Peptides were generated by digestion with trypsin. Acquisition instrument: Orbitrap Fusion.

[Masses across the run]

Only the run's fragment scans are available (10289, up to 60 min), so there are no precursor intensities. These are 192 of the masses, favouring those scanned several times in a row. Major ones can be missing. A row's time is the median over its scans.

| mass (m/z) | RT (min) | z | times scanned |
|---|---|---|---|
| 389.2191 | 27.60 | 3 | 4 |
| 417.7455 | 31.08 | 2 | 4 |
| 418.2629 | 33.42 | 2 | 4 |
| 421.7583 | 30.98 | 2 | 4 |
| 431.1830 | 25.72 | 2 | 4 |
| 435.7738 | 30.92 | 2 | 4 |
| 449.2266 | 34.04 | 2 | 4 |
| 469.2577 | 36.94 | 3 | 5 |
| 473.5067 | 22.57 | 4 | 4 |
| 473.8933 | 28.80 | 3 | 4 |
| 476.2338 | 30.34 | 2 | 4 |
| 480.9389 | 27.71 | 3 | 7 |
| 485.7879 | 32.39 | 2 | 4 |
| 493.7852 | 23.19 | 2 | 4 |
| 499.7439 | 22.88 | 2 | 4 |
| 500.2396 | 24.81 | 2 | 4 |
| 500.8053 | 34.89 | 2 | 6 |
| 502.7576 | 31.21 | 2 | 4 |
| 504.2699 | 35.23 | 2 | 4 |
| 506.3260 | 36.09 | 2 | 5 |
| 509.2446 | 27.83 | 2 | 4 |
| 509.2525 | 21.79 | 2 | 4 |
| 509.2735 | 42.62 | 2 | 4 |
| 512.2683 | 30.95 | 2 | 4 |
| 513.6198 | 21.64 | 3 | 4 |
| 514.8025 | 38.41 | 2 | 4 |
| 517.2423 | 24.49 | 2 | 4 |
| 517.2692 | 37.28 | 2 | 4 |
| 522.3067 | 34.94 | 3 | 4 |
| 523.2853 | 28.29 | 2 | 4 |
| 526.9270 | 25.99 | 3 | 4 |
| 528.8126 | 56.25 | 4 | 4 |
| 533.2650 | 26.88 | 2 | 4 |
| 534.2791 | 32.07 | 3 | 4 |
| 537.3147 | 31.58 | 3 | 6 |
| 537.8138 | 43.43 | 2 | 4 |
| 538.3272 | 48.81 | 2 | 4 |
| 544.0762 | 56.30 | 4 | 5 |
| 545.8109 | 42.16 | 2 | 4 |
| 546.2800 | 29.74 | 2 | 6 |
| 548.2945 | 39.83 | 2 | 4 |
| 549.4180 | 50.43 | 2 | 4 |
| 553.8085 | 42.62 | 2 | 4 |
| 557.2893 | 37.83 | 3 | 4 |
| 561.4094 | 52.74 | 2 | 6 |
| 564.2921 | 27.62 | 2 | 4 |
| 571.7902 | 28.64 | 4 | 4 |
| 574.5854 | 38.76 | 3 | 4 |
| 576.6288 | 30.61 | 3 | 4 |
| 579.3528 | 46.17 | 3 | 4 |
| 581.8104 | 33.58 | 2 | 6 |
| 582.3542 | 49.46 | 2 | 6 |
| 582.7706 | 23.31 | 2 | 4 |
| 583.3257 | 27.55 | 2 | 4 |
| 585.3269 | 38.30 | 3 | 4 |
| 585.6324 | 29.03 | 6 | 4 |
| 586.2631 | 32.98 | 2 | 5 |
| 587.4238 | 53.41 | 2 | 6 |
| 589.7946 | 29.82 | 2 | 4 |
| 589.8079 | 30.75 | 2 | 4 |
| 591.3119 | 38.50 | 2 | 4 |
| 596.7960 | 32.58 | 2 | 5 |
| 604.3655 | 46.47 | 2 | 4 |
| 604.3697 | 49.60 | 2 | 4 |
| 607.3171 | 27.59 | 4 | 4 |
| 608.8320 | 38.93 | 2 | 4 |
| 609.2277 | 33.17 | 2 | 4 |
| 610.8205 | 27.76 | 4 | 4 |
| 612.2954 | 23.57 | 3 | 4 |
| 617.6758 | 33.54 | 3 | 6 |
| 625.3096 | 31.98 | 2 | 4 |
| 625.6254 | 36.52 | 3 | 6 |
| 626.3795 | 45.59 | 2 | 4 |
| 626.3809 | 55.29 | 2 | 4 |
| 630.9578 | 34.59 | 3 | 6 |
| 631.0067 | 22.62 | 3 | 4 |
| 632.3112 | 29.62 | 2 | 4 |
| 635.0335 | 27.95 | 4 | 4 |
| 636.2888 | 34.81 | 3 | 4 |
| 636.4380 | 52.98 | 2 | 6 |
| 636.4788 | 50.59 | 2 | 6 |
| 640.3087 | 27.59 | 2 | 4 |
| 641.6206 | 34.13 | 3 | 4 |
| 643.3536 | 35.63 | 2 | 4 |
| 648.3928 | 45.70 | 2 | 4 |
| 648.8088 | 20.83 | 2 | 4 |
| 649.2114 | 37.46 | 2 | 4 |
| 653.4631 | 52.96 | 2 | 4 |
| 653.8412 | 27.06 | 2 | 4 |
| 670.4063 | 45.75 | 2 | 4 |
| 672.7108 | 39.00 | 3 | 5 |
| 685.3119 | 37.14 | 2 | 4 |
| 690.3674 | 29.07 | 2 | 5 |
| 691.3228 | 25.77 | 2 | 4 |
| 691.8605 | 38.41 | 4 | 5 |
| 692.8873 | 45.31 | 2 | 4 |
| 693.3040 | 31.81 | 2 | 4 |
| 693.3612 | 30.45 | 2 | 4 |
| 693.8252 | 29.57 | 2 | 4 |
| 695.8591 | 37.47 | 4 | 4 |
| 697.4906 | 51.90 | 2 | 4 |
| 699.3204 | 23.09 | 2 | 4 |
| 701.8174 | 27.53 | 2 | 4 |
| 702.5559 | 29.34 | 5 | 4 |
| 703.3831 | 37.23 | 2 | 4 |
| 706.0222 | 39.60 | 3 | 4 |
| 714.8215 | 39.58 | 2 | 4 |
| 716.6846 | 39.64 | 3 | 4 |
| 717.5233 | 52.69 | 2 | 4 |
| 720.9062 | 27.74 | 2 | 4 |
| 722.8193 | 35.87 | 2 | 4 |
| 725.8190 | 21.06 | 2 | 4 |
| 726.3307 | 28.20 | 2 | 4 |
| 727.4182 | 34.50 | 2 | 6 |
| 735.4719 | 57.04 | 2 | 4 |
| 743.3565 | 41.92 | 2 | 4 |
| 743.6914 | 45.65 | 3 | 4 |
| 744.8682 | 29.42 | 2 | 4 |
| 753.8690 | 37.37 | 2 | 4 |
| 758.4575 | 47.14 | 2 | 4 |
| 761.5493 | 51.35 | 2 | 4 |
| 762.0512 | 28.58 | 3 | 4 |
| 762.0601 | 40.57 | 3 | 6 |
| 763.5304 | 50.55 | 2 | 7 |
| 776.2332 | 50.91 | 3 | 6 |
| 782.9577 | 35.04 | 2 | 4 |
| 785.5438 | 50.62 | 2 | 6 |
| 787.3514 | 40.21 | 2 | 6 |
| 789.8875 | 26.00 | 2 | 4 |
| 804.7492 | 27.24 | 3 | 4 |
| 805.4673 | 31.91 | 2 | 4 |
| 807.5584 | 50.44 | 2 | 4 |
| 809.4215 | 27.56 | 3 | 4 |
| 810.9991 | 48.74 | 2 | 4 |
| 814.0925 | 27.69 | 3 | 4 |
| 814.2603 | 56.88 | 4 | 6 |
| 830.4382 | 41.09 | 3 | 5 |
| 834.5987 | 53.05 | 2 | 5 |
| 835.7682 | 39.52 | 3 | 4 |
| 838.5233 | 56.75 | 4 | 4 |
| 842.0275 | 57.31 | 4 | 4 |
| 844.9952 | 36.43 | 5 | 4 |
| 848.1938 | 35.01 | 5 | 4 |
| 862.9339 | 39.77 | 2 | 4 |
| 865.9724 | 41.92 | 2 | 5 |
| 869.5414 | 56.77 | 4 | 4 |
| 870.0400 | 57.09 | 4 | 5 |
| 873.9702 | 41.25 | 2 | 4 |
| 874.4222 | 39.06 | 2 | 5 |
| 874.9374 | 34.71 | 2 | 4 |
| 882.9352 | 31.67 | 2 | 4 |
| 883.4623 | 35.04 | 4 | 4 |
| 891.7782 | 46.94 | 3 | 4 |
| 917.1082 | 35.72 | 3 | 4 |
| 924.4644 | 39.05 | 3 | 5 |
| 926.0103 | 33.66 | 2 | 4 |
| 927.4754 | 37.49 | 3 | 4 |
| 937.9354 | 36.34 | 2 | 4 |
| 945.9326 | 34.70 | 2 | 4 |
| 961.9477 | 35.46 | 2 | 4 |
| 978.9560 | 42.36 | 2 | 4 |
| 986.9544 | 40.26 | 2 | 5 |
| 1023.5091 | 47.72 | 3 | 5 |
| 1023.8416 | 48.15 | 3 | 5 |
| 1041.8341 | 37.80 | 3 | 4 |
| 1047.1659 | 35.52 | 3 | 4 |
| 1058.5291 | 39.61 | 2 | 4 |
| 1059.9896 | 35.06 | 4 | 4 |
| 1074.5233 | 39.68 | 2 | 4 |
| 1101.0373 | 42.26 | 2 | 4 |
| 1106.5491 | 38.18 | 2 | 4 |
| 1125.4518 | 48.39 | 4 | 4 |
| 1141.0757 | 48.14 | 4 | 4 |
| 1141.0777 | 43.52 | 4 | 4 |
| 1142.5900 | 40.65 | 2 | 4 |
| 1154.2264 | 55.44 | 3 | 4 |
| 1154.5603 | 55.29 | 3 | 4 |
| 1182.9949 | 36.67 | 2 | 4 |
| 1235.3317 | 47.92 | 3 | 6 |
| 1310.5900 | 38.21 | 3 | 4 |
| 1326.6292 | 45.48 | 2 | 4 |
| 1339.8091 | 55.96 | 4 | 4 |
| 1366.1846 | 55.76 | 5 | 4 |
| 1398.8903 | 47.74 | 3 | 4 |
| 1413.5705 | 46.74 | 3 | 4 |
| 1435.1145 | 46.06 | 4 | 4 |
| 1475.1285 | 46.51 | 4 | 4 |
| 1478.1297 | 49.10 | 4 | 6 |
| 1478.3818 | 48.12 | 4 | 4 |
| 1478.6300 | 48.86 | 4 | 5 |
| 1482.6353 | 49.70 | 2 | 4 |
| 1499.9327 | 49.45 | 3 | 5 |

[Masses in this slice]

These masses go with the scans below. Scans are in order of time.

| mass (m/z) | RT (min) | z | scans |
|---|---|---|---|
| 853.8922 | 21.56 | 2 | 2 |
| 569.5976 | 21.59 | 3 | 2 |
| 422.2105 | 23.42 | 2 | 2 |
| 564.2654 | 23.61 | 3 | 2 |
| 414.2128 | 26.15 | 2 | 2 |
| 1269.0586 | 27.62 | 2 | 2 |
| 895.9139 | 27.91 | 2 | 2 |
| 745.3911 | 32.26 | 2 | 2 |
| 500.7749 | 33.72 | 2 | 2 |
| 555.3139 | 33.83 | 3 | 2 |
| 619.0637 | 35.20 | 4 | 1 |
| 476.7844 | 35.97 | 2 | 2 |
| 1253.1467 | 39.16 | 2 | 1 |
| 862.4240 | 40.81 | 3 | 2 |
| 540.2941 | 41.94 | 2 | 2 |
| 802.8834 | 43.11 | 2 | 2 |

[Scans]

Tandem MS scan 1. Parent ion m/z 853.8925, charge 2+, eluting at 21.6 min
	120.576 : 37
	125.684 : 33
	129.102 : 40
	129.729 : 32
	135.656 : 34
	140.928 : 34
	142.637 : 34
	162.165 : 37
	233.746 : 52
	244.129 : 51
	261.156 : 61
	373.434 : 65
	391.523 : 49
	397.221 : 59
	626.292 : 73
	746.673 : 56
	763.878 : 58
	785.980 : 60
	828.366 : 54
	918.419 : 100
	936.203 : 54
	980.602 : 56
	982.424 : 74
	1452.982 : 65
Interpretation: ISSSNHVGNSM(ox)TSQNK (low, 60%)
Peak annotations: 129.102: y1-H2O; 244.129: y2-NH3; 261.156: y2; 626.292: b6; 982.424: y9

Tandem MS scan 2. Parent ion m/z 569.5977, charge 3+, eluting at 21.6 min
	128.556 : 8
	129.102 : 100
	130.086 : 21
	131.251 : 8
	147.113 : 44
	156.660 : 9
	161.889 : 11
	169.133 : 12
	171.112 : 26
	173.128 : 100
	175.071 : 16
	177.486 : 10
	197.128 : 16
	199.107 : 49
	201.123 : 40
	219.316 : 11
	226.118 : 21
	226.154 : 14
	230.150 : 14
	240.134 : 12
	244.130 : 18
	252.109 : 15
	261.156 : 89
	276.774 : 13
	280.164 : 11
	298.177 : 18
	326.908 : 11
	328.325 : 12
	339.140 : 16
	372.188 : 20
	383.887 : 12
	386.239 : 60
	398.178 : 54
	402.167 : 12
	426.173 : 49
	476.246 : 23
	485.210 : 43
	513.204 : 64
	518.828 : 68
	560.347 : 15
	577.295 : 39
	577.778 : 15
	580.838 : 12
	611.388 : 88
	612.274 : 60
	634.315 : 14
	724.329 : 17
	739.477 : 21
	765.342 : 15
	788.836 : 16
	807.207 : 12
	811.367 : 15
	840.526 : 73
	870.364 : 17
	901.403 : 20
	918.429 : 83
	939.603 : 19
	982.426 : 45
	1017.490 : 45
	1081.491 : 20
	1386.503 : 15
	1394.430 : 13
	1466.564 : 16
Interpretation: ISSSNHVGNSM(ox)TSQNK (high, 99%)
Peak annotations: 129.102: y1-H2O; 130.086: y1-NH3; 147.113: y1; 173.128: a2; 201.123: b2; 244.130: y2-NH3; 261.156: y2; 339.140: SNH internal; 372.188: y3-NH3; 426.173: SSNH internal; 476.246: y4; 577.295: y5; 724.329: y6; 788.836: y15-NH3++; 811.367: y7; 918.429: y9-CH4SO; 982.426: y9; 1017.490: y10-CH4SO; 1081.491: y10

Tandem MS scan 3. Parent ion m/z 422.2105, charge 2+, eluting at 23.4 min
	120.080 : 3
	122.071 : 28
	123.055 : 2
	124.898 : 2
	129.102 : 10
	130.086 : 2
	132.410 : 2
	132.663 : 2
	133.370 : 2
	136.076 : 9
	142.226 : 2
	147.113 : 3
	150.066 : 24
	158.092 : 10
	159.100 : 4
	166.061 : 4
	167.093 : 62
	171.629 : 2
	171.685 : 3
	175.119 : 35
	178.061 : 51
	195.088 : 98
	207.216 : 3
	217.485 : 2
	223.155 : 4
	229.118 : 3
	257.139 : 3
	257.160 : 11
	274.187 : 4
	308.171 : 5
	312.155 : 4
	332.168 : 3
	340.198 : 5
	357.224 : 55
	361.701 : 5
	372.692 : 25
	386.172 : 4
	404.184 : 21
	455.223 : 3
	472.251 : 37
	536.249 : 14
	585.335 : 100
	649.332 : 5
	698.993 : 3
Interpretation: GHLDM(ox)VR (fairly high, 95%)
Peak annotations: 158.092: y1-NH3; 167.093: a2; 175.119: y1; 195.088: b2; 257.160: y2-NH3; 274.187: y2; 308.171: b3; 357.224: y3-CH4SO; 472.251: y4-CH4SO; 536.249: y4; 585.335: y5-CH4SO; 649.332: y5

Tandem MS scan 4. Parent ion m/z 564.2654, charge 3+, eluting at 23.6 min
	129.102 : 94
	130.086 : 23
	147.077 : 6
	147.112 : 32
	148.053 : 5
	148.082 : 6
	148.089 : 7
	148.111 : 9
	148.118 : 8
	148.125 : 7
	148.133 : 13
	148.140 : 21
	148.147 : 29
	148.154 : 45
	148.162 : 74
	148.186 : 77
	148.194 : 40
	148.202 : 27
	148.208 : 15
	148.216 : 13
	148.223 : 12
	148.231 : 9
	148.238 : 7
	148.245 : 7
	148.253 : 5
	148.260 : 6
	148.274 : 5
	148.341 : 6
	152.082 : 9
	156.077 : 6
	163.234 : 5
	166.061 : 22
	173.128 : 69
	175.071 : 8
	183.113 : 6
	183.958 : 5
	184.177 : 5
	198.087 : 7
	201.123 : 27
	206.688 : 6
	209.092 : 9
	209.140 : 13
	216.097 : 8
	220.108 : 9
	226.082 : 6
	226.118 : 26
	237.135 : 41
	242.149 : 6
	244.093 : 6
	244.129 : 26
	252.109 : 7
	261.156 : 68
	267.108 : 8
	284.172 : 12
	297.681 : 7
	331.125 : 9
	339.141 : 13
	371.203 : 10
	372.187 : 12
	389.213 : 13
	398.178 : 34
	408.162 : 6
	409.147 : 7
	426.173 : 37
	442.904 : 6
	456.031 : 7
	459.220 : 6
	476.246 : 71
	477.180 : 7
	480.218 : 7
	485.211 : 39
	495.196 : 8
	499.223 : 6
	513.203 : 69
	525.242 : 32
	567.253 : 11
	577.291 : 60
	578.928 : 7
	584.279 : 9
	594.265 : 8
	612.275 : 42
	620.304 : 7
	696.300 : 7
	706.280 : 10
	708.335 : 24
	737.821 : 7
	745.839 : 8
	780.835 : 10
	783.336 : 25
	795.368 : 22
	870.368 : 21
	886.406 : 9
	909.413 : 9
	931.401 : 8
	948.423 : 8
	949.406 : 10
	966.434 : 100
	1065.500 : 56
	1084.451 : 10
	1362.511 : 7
Relative to scan 2, this peptide measures about 16.00 Da lighter. Recurring here: scan 2's b2, y1, y2, y4 and y5. Moved by the same mass: scan 2's y6 to 708.335, y7 to 795.368, y9 to 966.434, y10 to 1065.500.
Interpretation: ISSSNHVGNSMTSQNK (high, 99%)
Peak annotations: 129.102: y1-H2O; 130.086: y1-NH3; 147.112: y1; 173.128: a2; 183.113: b2-H2O; 201.123: b2; 244.129: y2-NH3; 261.156: y2; 339.141: SNH internal; 371.203: y3-H2O; 372.187: y3-NH3; 389.213: y3; 426.173: SSNH internal; 459.220: y4-NH3; 476.246: y4; 577.291: y5; 708.335: y6; 745.839: y14++; 780.835: y15-NH3++; 795.368: y7; 909.413: y8; 948.423: y9-H2O; 949.406: y9-NH3; 966.434: y9; 1065.500: y10

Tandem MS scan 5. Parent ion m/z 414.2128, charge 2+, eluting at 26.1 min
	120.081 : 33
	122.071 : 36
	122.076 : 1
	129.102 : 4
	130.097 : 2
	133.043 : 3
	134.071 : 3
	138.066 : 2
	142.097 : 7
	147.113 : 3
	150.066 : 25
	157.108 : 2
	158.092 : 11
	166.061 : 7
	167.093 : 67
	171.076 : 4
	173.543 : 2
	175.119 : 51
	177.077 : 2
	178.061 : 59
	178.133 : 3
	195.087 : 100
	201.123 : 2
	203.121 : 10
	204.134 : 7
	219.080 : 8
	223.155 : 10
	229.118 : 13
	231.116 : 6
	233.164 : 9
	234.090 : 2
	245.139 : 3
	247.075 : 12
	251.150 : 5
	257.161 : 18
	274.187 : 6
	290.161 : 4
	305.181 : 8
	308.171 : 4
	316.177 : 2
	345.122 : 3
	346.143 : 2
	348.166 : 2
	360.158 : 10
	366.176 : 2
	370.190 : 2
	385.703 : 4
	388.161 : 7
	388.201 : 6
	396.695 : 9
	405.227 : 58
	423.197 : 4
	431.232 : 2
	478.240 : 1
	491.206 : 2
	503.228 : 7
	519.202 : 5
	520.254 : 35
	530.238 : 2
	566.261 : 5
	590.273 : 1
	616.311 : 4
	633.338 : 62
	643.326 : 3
Compared with scan 3, the neutral mass is about 16.00 Da lighter. Recurring here: scan 3's b2, b3, y1 and y2. Moved by the same mass: that scan's y4 to 520.254, y5 to 633.338.
Interpretation: GHLDMVR (high, 99%)
Peak annotations: 157.108: y1-H2O; 158.092: y1-NH3; 167.093: a2; 175.119: y1; 177.077: b2-H2O; 195.087: b2; 201.123: LD-CO internal; 203.121: MV-CO internal; 219.080: DM-CO internal; 223.155: HL-CO internal; 229.118: LD internal; 231.116: MV internal; 247.075: DM internal; 251.150: HL internal; 257.161: y2-NH3; 274.187: y2; 290.161: b3-H2O; 308.171: b3; 346.143: DMV internal; 360.158: LDM internal; 366.176: HLD internal; 385.703: y6++; 388.201: y3-NH3; 405.227: y3; 423.197: b4; 503.228: y4-NH3; 520.254: y4; 616.311: y5-NH3; 633.338: y5

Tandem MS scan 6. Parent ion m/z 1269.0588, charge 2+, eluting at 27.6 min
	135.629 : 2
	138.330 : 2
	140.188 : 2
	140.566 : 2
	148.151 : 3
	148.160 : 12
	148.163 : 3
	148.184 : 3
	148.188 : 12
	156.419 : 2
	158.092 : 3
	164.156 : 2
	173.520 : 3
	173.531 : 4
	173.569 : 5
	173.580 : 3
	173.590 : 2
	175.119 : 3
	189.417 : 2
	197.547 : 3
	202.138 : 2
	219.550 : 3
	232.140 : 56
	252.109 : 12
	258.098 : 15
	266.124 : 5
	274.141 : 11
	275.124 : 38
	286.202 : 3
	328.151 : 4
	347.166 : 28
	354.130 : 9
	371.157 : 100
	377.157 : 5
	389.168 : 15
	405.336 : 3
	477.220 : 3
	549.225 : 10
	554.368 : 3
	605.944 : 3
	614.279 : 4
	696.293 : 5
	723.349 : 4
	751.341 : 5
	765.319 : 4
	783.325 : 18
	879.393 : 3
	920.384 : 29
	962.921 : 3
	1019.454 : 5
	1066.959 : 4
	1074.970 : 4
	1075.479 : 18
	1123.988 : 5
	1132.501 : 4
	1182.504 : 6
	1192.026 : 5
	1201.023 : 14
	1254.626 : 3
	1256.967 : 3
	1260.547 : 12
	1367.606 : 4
Interpretation: HHNPQHQQYANYVHSFSDDGR (high, 99%)
Peak annotations: 158.092: y1-NH3; 175.119: y1; 232.140: y2; 252.109: HN internal; 266.124: QH internal; 275.124: b2; 347.166: y3; 371.157: b3-H2O; 389.168: b3; 477.220: HNPQ internal; 549.225: y5; 614.279: b5; 696.293: y6; 751.341: b6; 765.319: y7-H2O; 783.325: y7; 879.393: b7; 920.384: y8; 1019.454: y9; 1074.970: y18++; 1182.504: y10; 1260.547: p-NH3++; 1367.606: y12

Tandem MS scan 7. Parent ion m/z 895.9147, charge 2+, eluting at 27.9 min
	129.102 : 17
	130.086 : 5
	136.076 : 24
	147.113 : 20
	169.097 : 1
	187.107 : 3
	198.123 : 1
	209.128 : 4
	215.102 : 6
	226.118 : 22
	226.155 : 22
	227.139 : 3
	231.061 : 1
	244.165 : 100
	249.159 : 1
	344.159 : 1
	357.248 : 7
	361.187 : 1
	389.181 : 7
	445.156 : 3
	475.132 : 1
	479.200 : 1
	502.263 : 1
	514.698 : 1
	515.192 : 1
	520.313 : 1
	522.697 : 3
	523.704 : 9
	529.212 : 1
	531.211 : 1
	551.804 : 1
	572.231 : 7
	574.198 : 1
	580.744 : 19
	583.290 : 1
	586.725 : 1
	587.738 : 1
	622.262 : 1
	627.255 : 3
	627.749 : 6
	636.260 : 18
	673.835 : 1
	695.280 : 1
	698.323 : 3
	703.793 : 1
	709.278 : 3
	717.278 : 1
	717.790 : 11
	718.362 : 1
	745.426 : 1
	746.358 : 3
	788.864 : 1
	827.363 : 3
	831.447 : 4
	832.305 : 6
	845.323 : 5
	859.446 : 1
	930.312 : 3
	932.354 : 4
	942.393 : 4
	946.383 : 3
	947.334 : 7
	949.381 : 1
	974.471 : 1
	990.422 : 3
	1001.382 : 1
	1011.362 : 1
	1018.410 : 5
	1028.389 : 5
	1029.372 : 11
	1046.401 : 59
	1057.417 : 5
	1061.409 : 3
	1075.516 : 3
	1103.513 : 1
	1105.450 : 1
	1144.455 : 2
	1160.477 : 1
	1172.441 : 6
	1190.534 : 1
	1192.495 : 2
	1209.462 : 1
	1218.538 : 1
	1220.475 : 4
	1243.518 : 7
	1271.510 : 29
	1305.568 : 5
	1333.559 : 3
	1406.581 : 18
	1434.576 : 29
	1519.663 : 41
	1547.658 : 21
Interpretation: VDDDEDRSNPQYIPK (high, 99%)
Peak annotations: 129.102: y1-H2O; 130.086: y1-NH3; 136.076: Y immonium; 147.113: y1; 187.107: a2; 198.123: PQ-CO internal; 215.102: b2; 226.118: PQ internal; 226.155: y2-H2O; 227.139: y2-NH3; 231.061: DD internal; 244.165: y2; 357.248: y3; 389.181: PQY internal; 445.156: b4; 475.132: DDDE internal; 502.263: PQYI internal; 514.698: b9-H2O++; 515.192: b9-NH3++; 520.313: y4; 523.704: b9++; 551.804: y9++; 572.231: b10++; 574.198: b5; 627.255: b11-H2O++; 627.749: b11-NH3++; 636.260: b11++; 673.835: y11++; 709.278: b12-NH3++; 717.790: b12++; 745.426: y6; 788.864: y13++; 845.323: b7; 932.354: b8; 1018.410: a9; 1028.389: b9-H2O; 1029.372: b9-NH3; 1046.401: b9; 1243.518: a11; 1271.510: b11; 1406.581: a12; 1434.576: b12; 1519.663: a13; 1547.658: b13

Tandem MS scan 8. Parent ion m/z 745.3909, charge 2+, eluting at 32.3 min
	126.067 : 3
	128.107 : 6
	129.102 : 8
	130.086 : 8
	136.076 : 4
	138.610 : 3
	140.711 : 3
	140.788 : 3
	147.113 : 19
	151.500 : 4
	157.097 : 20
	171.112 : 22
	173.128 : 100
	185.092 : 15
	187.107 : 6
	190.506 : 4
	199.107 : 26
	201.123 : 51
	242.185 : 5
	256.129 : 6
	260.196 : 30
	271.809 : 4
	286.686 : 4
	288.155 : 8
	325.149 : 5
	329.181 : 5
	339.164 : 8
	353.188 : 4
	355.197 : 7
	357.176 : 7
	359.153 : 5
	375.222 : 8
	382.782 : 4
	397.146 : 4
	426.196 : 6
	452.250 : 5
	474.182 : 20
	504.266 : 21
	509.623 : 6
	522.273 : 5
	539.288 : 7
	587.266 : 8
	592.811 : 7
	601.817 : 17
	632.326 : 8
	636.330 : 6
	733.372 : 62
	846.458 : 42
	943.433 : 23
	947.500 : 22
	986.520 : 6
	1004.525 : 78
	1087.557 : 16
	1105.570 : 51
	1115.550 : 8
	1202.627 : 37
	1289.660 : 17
Interpretation: SISPTGTITQEDIK (high, 99%)
Peak annotations: 129.102: y1-H2O; 130.086: y1-NH3; 147.113: y1; 157.097: SP-CO internal; 171.112: PT-CO internal; 173.128: a2; 185.092: SP internal; 199.107: PT internal; 201.123: b2; 242.185: y2-H2O; 256.129: PTG internal; 260.196: y2; 288.155: b3; 357.176: PTGT internal; 359.153: TQE internal; 375.222: y3; 474.182: TQED internal; 504.266: y4; 592.811: y11-H2O++; 601.817: y11++; 632.326: y5; 636.330: y12-H2O++; 733.372: y6; 846.458: y7; 947.500: y8; 986.520: b10; 1004.525: y9; 1087.557: y10-H2O; 1105.570: y10; 1115.550: b11; 1202.627: y11; 1289.660: y12

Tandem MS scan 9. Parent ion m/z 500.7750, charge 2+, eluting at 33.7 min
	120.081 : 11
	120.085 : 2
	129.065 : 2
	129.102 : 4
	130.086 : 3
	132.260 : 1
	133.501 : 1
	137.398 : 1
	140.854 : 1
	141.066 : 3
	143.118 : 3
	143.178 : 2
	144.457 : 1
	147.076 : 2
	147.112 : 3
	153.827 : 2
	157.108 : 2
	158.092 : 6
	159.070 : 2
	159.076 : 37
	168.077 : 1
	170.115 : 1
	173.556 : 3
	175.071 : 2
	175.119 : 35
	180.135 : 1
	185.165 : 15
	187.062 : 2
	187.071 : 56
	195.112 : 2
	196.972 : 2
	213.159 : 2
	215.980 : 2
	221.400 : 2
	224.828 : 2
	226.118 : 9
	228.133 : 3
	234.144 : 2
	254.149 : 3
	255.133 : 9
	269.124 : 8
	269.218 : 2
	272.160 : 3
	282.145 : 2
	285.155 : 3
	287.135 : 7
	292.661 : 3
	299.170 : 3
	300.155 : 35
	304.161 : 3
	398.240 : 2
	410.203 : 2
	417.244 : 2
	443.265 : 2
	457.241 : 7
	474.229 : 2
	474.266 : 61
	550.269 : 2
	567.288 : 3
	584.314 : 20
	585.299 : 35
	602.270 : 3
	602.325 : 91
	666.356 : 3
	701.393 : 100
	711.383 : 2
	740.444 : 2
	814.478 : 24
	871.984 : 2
Interpretation: DALVQGLER (high, 99%)
Peak annotations: 157.108: y1-H2O; 158.092: y1-NH3; 159.076: a2; 175.119: y1; 185.165: LV-CO internal; 187.071: b2; 213.159: LV internal; 228.133: VQ internal; 272.160: a3; 282.145: b3-H2O; 285.155: VQG internal; 287.135: y2-NH3; 292.661: y5-H2O++; 299.170: QGL internal; 300.155: b3; 304.161: y2; 398.240: LVQG internal; 417.244: y3; 443.265: y8++; 457.241: y4-NH3; 474.266: y4; 585.299: y5-NH3; 602.325: y5; 701.393: y6; 814.478: y7

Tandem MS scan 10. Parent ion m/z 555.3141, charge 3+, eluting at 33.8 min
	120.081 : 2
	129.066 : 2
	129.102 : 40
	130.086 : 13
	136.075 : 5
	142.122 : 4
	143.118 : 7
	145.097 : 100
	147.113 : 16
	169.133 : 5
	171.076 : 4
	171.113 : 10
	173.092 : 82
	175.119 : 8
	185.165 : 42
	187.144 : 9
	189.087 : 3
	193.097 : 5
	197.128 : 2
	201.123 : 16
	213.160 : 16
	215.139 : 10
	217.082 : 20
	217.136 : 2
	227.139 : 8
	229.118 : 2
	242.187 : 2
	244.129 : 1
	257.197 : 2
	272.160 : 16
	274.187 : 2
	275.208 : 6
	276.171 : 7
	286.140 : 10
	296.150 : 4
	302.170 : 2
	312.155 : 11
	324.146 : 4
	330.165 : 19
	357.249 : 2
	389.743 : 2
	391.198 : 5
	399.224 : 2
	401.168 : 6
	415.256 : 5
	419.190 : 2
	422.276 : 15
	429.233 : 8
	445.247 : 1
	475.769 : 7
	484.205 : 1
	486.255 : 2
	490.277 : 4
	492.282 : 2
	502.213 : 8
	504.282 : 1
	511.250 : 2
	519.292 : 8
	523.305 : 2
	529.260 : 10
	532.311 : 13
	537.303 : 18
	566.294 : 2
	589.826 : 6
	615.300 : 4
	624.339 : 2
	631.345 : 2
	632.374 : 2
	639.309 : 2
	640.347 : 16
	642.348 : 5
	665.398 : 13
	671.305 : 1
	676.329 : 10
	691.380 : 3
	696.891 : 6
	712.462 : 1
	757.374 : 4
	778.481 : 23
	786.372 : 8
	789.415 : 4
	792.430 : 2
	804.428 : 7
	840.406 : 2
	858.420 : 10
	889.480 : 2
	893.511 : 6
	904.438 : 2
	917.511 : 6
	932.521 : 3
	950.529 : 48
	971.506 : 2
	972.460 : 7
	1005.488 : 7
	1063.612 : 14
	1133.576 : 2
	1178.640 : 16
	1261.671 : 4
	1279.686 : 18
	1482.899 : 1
Interpretation: TAVITDIGDIKDFKK (high, 99%)
Peak annotations: 120.081: F immonium; 129.102: y1-H2O; 130.086: y1-NH3; 143.118: AV-CO internal; 145.097: a2; 147.113: y1; 171.113: AV internal; 173.092: b2; 185.165: VI-CO internal; 187.144: IT-CO internal; 189.087: TD-CO internal; 197.128: IT-H2O internal; 201.123: DI-CO internal; 213.160: VI internal; 215.139: IT internal; 217.082: TD internal; 229.118: DI internal; 242.187: IK internal; 244.129: KD internal; 257.197: y2-H2O; 272.160: b3; 275.208: y2; 276.171: FK internal; 286.140: DIG internal; 312.155: ITD-H2O internal; 330.165: ITD internal; 389.743: y6++; 391.198: KDF internal; 399.224: IGDI internal; 401.168: DIGD internal; 422.276: y3; 429.233: VITD internal; 475.769: y8++; 504.282: IKDF internal; 519.292: y4-H2O; 523.305: y9-H2O++; 532.311: y9++; 537.303: y4; 589.826: y10++; 631.345: y11-H2O++; 640.347: y11++; 665.398: y5; 696.891: y12++; 778.481: y6; 893.511: y7; 932.521: y8-H2O; 950.529: y8; 1063.612: y9; 1178.640: y10; 1261.671: y11-H2O; 1279.686: y11

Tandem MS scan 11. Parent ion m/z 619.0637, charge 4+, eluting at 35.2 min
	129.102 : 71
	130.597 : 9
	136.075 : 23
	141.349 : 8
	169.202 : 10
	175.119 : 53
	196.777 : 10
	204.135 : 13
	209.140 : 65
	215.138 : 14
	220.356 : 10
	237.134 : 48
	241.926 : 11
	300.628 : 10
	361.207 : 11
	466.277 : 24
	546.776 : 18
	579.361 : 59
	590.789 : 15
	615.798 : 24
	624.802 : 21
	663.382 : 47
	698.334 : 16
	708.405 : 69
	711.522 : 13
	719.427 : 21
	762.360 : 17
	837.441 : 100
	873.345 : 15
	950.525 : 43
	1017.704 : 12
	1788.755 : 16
Interpretation: HVAELLHYESSEQLEELYKR (high, 99%)
Peak annotations: 136.075: Y immonium; 175.119: y1; 209.140: a2; 237.134: b2; 466.277: y3; 546.776: b9++; 579.361: y4; 624.802: b11-H2O++; 663.382: b6; 698.334: b12++; 708.405: y5; 762.360: b13++; 837.441: y6; 950.525: y7

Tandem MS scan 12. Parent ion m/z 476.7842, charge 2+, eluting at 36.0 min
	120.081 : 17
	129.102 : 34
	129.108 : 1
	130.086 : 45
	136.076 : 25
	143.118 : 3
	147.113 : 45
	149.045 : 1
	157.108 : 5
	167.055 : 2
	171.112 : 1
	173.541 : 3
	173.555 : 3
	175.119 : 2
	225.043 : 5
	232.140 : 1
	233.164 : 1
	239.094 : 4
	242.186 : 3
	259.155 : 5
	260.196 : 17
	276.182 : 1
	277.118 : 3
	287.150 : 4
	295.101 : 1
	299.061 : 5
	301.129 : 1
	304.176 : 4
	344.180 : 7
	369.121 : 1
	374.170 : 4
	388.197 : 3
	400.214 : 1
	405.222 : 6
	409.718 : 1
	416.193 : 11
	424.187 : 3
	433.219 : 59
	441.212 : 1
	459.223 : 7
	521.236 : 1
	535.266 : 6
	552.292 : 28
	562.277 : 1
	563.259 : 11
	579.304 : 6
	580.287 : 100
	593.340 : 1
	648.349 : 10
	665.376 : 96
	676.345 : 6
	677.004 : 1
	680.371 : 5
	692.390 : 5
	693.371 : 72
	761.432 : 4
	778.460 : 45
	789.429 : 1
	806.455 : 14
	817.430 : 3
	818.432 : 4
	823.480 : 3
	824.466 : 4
Interpretation: RFEFLLK (high, 99%)
Peak annotations: 120.081: F immonium; 129.102: y1-H2O; 130.086: y1-NH3; 147.113: y1; 242.186: y2-H2O; 260.196: y2; 276.182: a2; 277.118: FE internal; 287.150: b2-NH3; 304.176: b2; 405.222: a3; 416.193: b3-NH3; 424.187: FEF internal; 433.219: b3; 552.292: a4; 562.277: b4-H2O; 563.259: b4-NH3; 580.287: b4; 665.376: a5; 676.345: b5-NH3; 693.371: b5; 778.460: a6; 789.429: b6-NH3; 806.455: b6

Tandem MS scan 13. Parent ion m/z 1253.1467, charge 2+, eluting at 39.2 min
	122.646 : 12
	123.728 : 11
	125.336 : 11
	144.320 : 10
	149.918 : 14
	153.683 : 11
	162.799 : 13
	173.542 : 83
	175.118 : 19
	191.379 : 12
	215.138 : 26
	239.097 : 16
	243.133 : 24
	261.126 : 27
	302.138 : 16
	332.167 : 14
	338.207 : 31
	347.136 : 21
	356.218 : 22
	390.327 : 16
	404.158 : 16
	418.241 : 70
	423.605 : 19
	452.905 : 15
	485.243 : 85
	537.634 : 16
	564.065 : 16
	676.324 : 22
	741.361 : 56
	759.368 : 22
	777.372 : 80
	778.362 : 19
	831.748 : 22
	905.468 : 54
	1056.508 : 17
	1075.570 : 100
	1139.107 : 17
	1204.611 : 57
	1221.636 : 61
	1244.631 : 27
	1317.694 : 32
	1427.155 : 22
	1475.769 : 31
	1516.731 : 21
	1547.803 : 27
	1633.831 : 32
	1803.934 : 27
Interpretation: ELLM(ox)AQGLSASALEGLKTEEGSVR (high, 99%)
Peak annotations: 175.118: y1; 215.138: a2; 243.133: b2; 261.126: LM(ox) internal; 338.207: b3-H2O; 347.136: M(ox)AQ internal; 356.218: b3; 404.158: M(ox)AQG internal; 418.241: y4; 485.243: b4-H2O; 676.324: y6; 741.361: b7-H2O; 759.368: b7; 777.372: y7; 905.468: y8; 1075.570: y10; 1204.611: y11; 1244.631: p-NH3++; 1317.694: y12; 1475.769: y14; 1633.831: y16; 1803.934: y18

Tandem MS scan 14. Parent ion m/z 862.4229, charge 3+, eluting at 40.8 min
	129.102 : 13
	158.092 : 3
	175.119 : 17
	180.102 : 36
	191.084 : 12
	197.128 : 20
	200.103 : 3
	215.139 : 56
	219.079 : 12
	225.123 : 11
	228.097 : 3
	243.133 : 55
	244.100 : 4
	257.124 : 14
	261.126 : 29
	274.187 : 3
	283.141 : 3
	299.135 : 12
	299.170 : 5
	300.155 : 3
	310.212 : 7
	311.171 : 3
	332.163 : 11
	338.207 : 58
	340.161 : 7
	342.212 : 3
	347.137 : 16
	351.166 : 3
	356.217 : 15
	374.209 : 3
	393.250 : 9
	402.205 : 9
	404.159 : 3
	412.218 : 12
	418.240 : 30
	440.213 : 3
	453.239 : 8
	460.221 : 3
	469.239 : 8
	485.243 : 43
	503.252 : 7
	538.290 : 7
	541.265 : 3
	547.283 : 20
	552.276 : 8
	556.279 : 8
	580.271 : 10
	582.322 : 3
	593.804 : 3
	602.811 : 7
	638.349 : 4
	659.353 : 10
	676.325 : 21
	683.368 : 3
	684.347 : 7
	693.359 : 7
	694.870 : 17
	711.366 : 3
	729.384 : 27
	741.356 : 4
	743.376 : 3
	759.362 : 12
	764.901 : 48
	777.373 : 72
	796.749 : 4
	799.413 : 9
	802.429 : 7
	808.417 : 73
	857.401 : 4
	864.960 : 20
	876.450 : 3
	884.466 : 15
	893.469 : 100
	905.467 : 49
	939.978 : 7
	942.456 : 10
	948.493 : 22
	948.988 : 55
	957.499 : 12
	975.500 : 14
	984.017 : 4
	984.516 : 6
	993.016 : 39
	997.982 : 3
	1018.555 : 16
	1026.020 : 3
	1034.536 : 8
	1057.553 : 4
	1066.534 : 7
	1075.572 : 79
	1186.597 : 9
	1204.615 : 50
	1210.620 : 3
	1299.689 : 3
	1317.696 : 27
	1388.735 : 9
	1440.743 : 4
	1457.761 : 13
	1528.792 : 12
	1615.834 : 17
Relative to scan 13, this peptide measures about 79.97 Da heavier. Shared peaks include scan 13's y1, y4, y6, y7, y8, y10, y11 and y12.
Interpretation: ELLM(ox)AQGLSAS(ph)ALEGLKTEEGSVR (high, 99%)
Peak annotations: 158.092: y1-NH3; 175.119: y1; 191.084: M(ox)A-CO internal; 200.103: AQ internal; 215.139: a2; 219.079: M(ox)A internal; 225.123: b2-H2O; 243.133: b2; 257.124: AQG internal; 261.126: LM(ox) internal; 274.187: y2; 299.170: QGL internal; 300.155: LEG internal; 332.163: LM(ox)A internal; 338.207: b3-H2O; 347.137: M(ox)AQ internal; 356.217: b3; 374.209: LLM(ox) internal; 404.159: M(ox)AQG internal; 418.240: y4; 453.239: y8++; 460.221: LM(ox)AQ internal; 485.243: b4-H2O; 503.252: b4; 538.290: y10++; 547.283: y5; 556.279: b5-H2O; 593.804: y11-H2O++; 602.811: y11++; 638.349: b6-CH4SO; 659.353: y12++; 676.325: y6; 694.870: y13++; 729.384: y14-H3PO4++; 741.356: b7-H2O; 759.362: b7; 764.901: y15-H3PO4++; 777.373: y7; 808.417: y16-H3PO4++; 857.401: y16++; 864.960: y17-H3PO4++; 893.469: y18-H3PO4++; 905.467: y8; 942.456: y18++; 957.499: y19-H3PO4++; 993.016: y20-H3PO4++; 997.982: y19-NH3++; 1018.555: y9; 1057.553: y10-H2O; 1066.534: y21-H3PO4++; 1075.572: y10; 1186.597: y11-H2O; 1204.615: y11; 1299.689: y12-H2O; 1317.696: y12; 1388.735: y13; 1457.761: y14-H3PO4; 1528.792: y15-H3PO4; 1615.834: y16-H3PO4

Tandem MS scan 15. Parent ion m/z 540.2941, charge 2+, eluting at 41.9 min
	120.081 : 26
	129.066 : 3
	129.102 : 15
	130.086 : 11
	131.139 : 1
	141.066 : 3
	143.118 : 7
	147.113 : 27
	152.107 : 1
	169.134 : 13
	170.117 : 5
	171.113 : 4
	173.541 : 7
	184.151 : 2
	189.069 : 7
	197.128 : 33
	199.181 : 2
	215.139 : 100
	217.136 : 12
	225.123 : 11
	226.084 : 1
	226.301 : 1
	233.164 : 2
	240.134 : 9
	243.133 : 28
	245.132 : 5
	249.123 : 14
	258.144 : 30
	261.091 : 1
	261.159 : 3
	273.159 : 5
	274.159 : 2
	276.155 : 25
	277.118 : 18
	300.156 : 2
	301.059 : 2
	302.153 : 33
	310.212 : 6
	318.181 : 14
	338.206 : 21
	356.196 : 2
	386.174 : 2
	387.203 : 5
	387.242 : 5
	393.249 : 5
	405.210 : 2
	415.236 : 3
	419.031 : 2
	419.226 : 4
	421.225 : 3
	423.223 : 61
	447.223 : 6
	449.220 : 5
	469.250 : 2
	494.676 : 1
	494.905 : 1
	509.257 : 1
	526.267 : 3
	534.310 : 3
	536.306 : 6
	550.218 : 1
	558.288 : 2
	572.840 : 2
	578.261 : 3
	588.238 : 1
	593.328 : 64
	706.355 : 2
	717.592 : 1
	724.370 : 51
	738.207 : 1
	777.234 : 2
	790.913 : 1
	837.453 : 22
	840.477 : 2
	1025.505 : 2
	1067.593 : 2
Interpretation: ELLMGIFEK (high, 99%)
Peak annotations: 120.081: F immonium; 129.102: y1-H2O; 130.086: y1-NH3; 143.118: GI-CO internal; 147.113: y1; 171.113: GI internal; 189.069: MG internal; 215.139: a2; 217.136: LM-CO internal; 225.123: b2-H2O; 233.164: IF-CO internal; 243.133: b2; 245.132: LM internal; 249.123: FE-CO internal; 258.144: y2-H2O; 261.159: IF internal; 276.155: y2; 277.118: FE internal; 302.153: LMG internal; 318.181: GIF internal; 338.206: b3-H2O; 405.210: y3-H2O; 415.236: LLMG internal; 419.226: y7++; 423.223: y3; 447.223: GIFE internal; 449.220: MGIF internal; 469.250: b4-H2O; 526.267: b5-H2O; 536.306: y4; 593.328: y5; 706.355: y6-H2O; 724.370: y6; 837.453: y7

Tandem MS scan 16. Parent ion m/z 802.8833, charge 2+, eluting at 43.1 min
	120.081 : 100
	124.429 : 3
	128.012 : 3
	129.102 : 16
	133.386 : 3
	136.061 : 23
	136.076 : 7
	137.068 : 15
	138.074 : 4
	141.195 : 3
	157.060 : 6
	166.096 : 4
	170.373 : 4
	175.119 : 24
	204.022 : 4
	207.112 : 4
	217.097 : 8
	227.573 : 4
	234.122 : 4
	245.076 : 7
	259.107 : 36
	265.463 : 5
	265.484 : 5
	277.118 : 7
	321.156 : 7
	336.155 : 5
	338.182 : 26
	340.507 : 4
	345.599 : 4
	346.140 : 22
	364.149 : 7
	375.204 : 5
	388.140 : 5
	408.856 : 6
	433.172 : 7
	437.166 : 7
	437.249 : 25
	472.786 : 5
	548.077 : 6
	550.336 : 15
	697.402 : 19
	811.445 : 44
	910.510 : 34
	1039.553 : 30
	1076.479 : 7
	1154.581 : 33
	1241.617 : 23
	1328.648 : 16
Interpretation: (ac)-SFSSDEVNFLVYR (high, 99%)
Peak annotations: 120.081: F immonium; 136.076: Y immonium; 175.119: y1; 245.076: DE internal; 259.107: b2-H2O; 277.118: b2; 321.156: y2-NH3; 336.155: a3; 338.182: y2; 346.140: b3-H2O; 364.149: b3; 375.204: NFL internal; 433.172: b4-H2O; 437.166: FSSD internal; 437.249: y3; 550.336: y4; 697.402: y5; 811.445: y6; 910.510: y7; 1039.553: y8; 1154.581: y9; 1241.617: y10; 1328.648: y11

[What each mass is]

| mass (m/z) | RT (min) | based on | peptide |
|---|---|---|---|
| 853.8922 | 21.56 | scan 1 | ISSSNHVGNSM(ox)TSQNK (uncertain) |
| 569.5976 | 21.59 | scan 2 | ISSSNHVGNSM(ox)TSQNK |
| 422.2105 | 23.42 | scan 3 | GHLDM(ox)VR |
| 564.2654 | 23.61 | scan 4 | ISSSNHVGNSMTSQNK |
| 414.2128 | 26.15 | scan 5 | GHLDMVR |
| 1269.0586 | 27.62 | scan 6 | HHNPQHQQYANYVHSFSDDGR |
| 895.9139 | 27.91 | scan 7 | VDDDEDRSNPQYIPK |
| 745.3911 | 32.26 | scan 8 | SISPTGTITQEDIK |
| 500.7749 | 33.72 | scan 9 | DALVQGLER |
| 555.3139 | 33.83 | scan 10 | TAVITDIGDIKDFKK |
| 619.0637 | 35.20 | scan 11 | HVAELLHYESSEQLEELYKR |
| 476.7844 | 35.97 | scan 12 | RFEFLLK |
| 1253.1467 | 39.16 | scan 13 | ELLM(ox)AQGLSASALEGLKTEEGSVR |
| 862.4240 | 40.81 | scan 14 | ELLM(ox)AQGLSAS(ph)ALEGLKTEEGSVR |
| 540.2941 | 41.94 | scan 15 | ELLMGIFEK |
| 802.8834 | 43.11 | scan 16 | (ac)-SFSSDEVNFLVYR |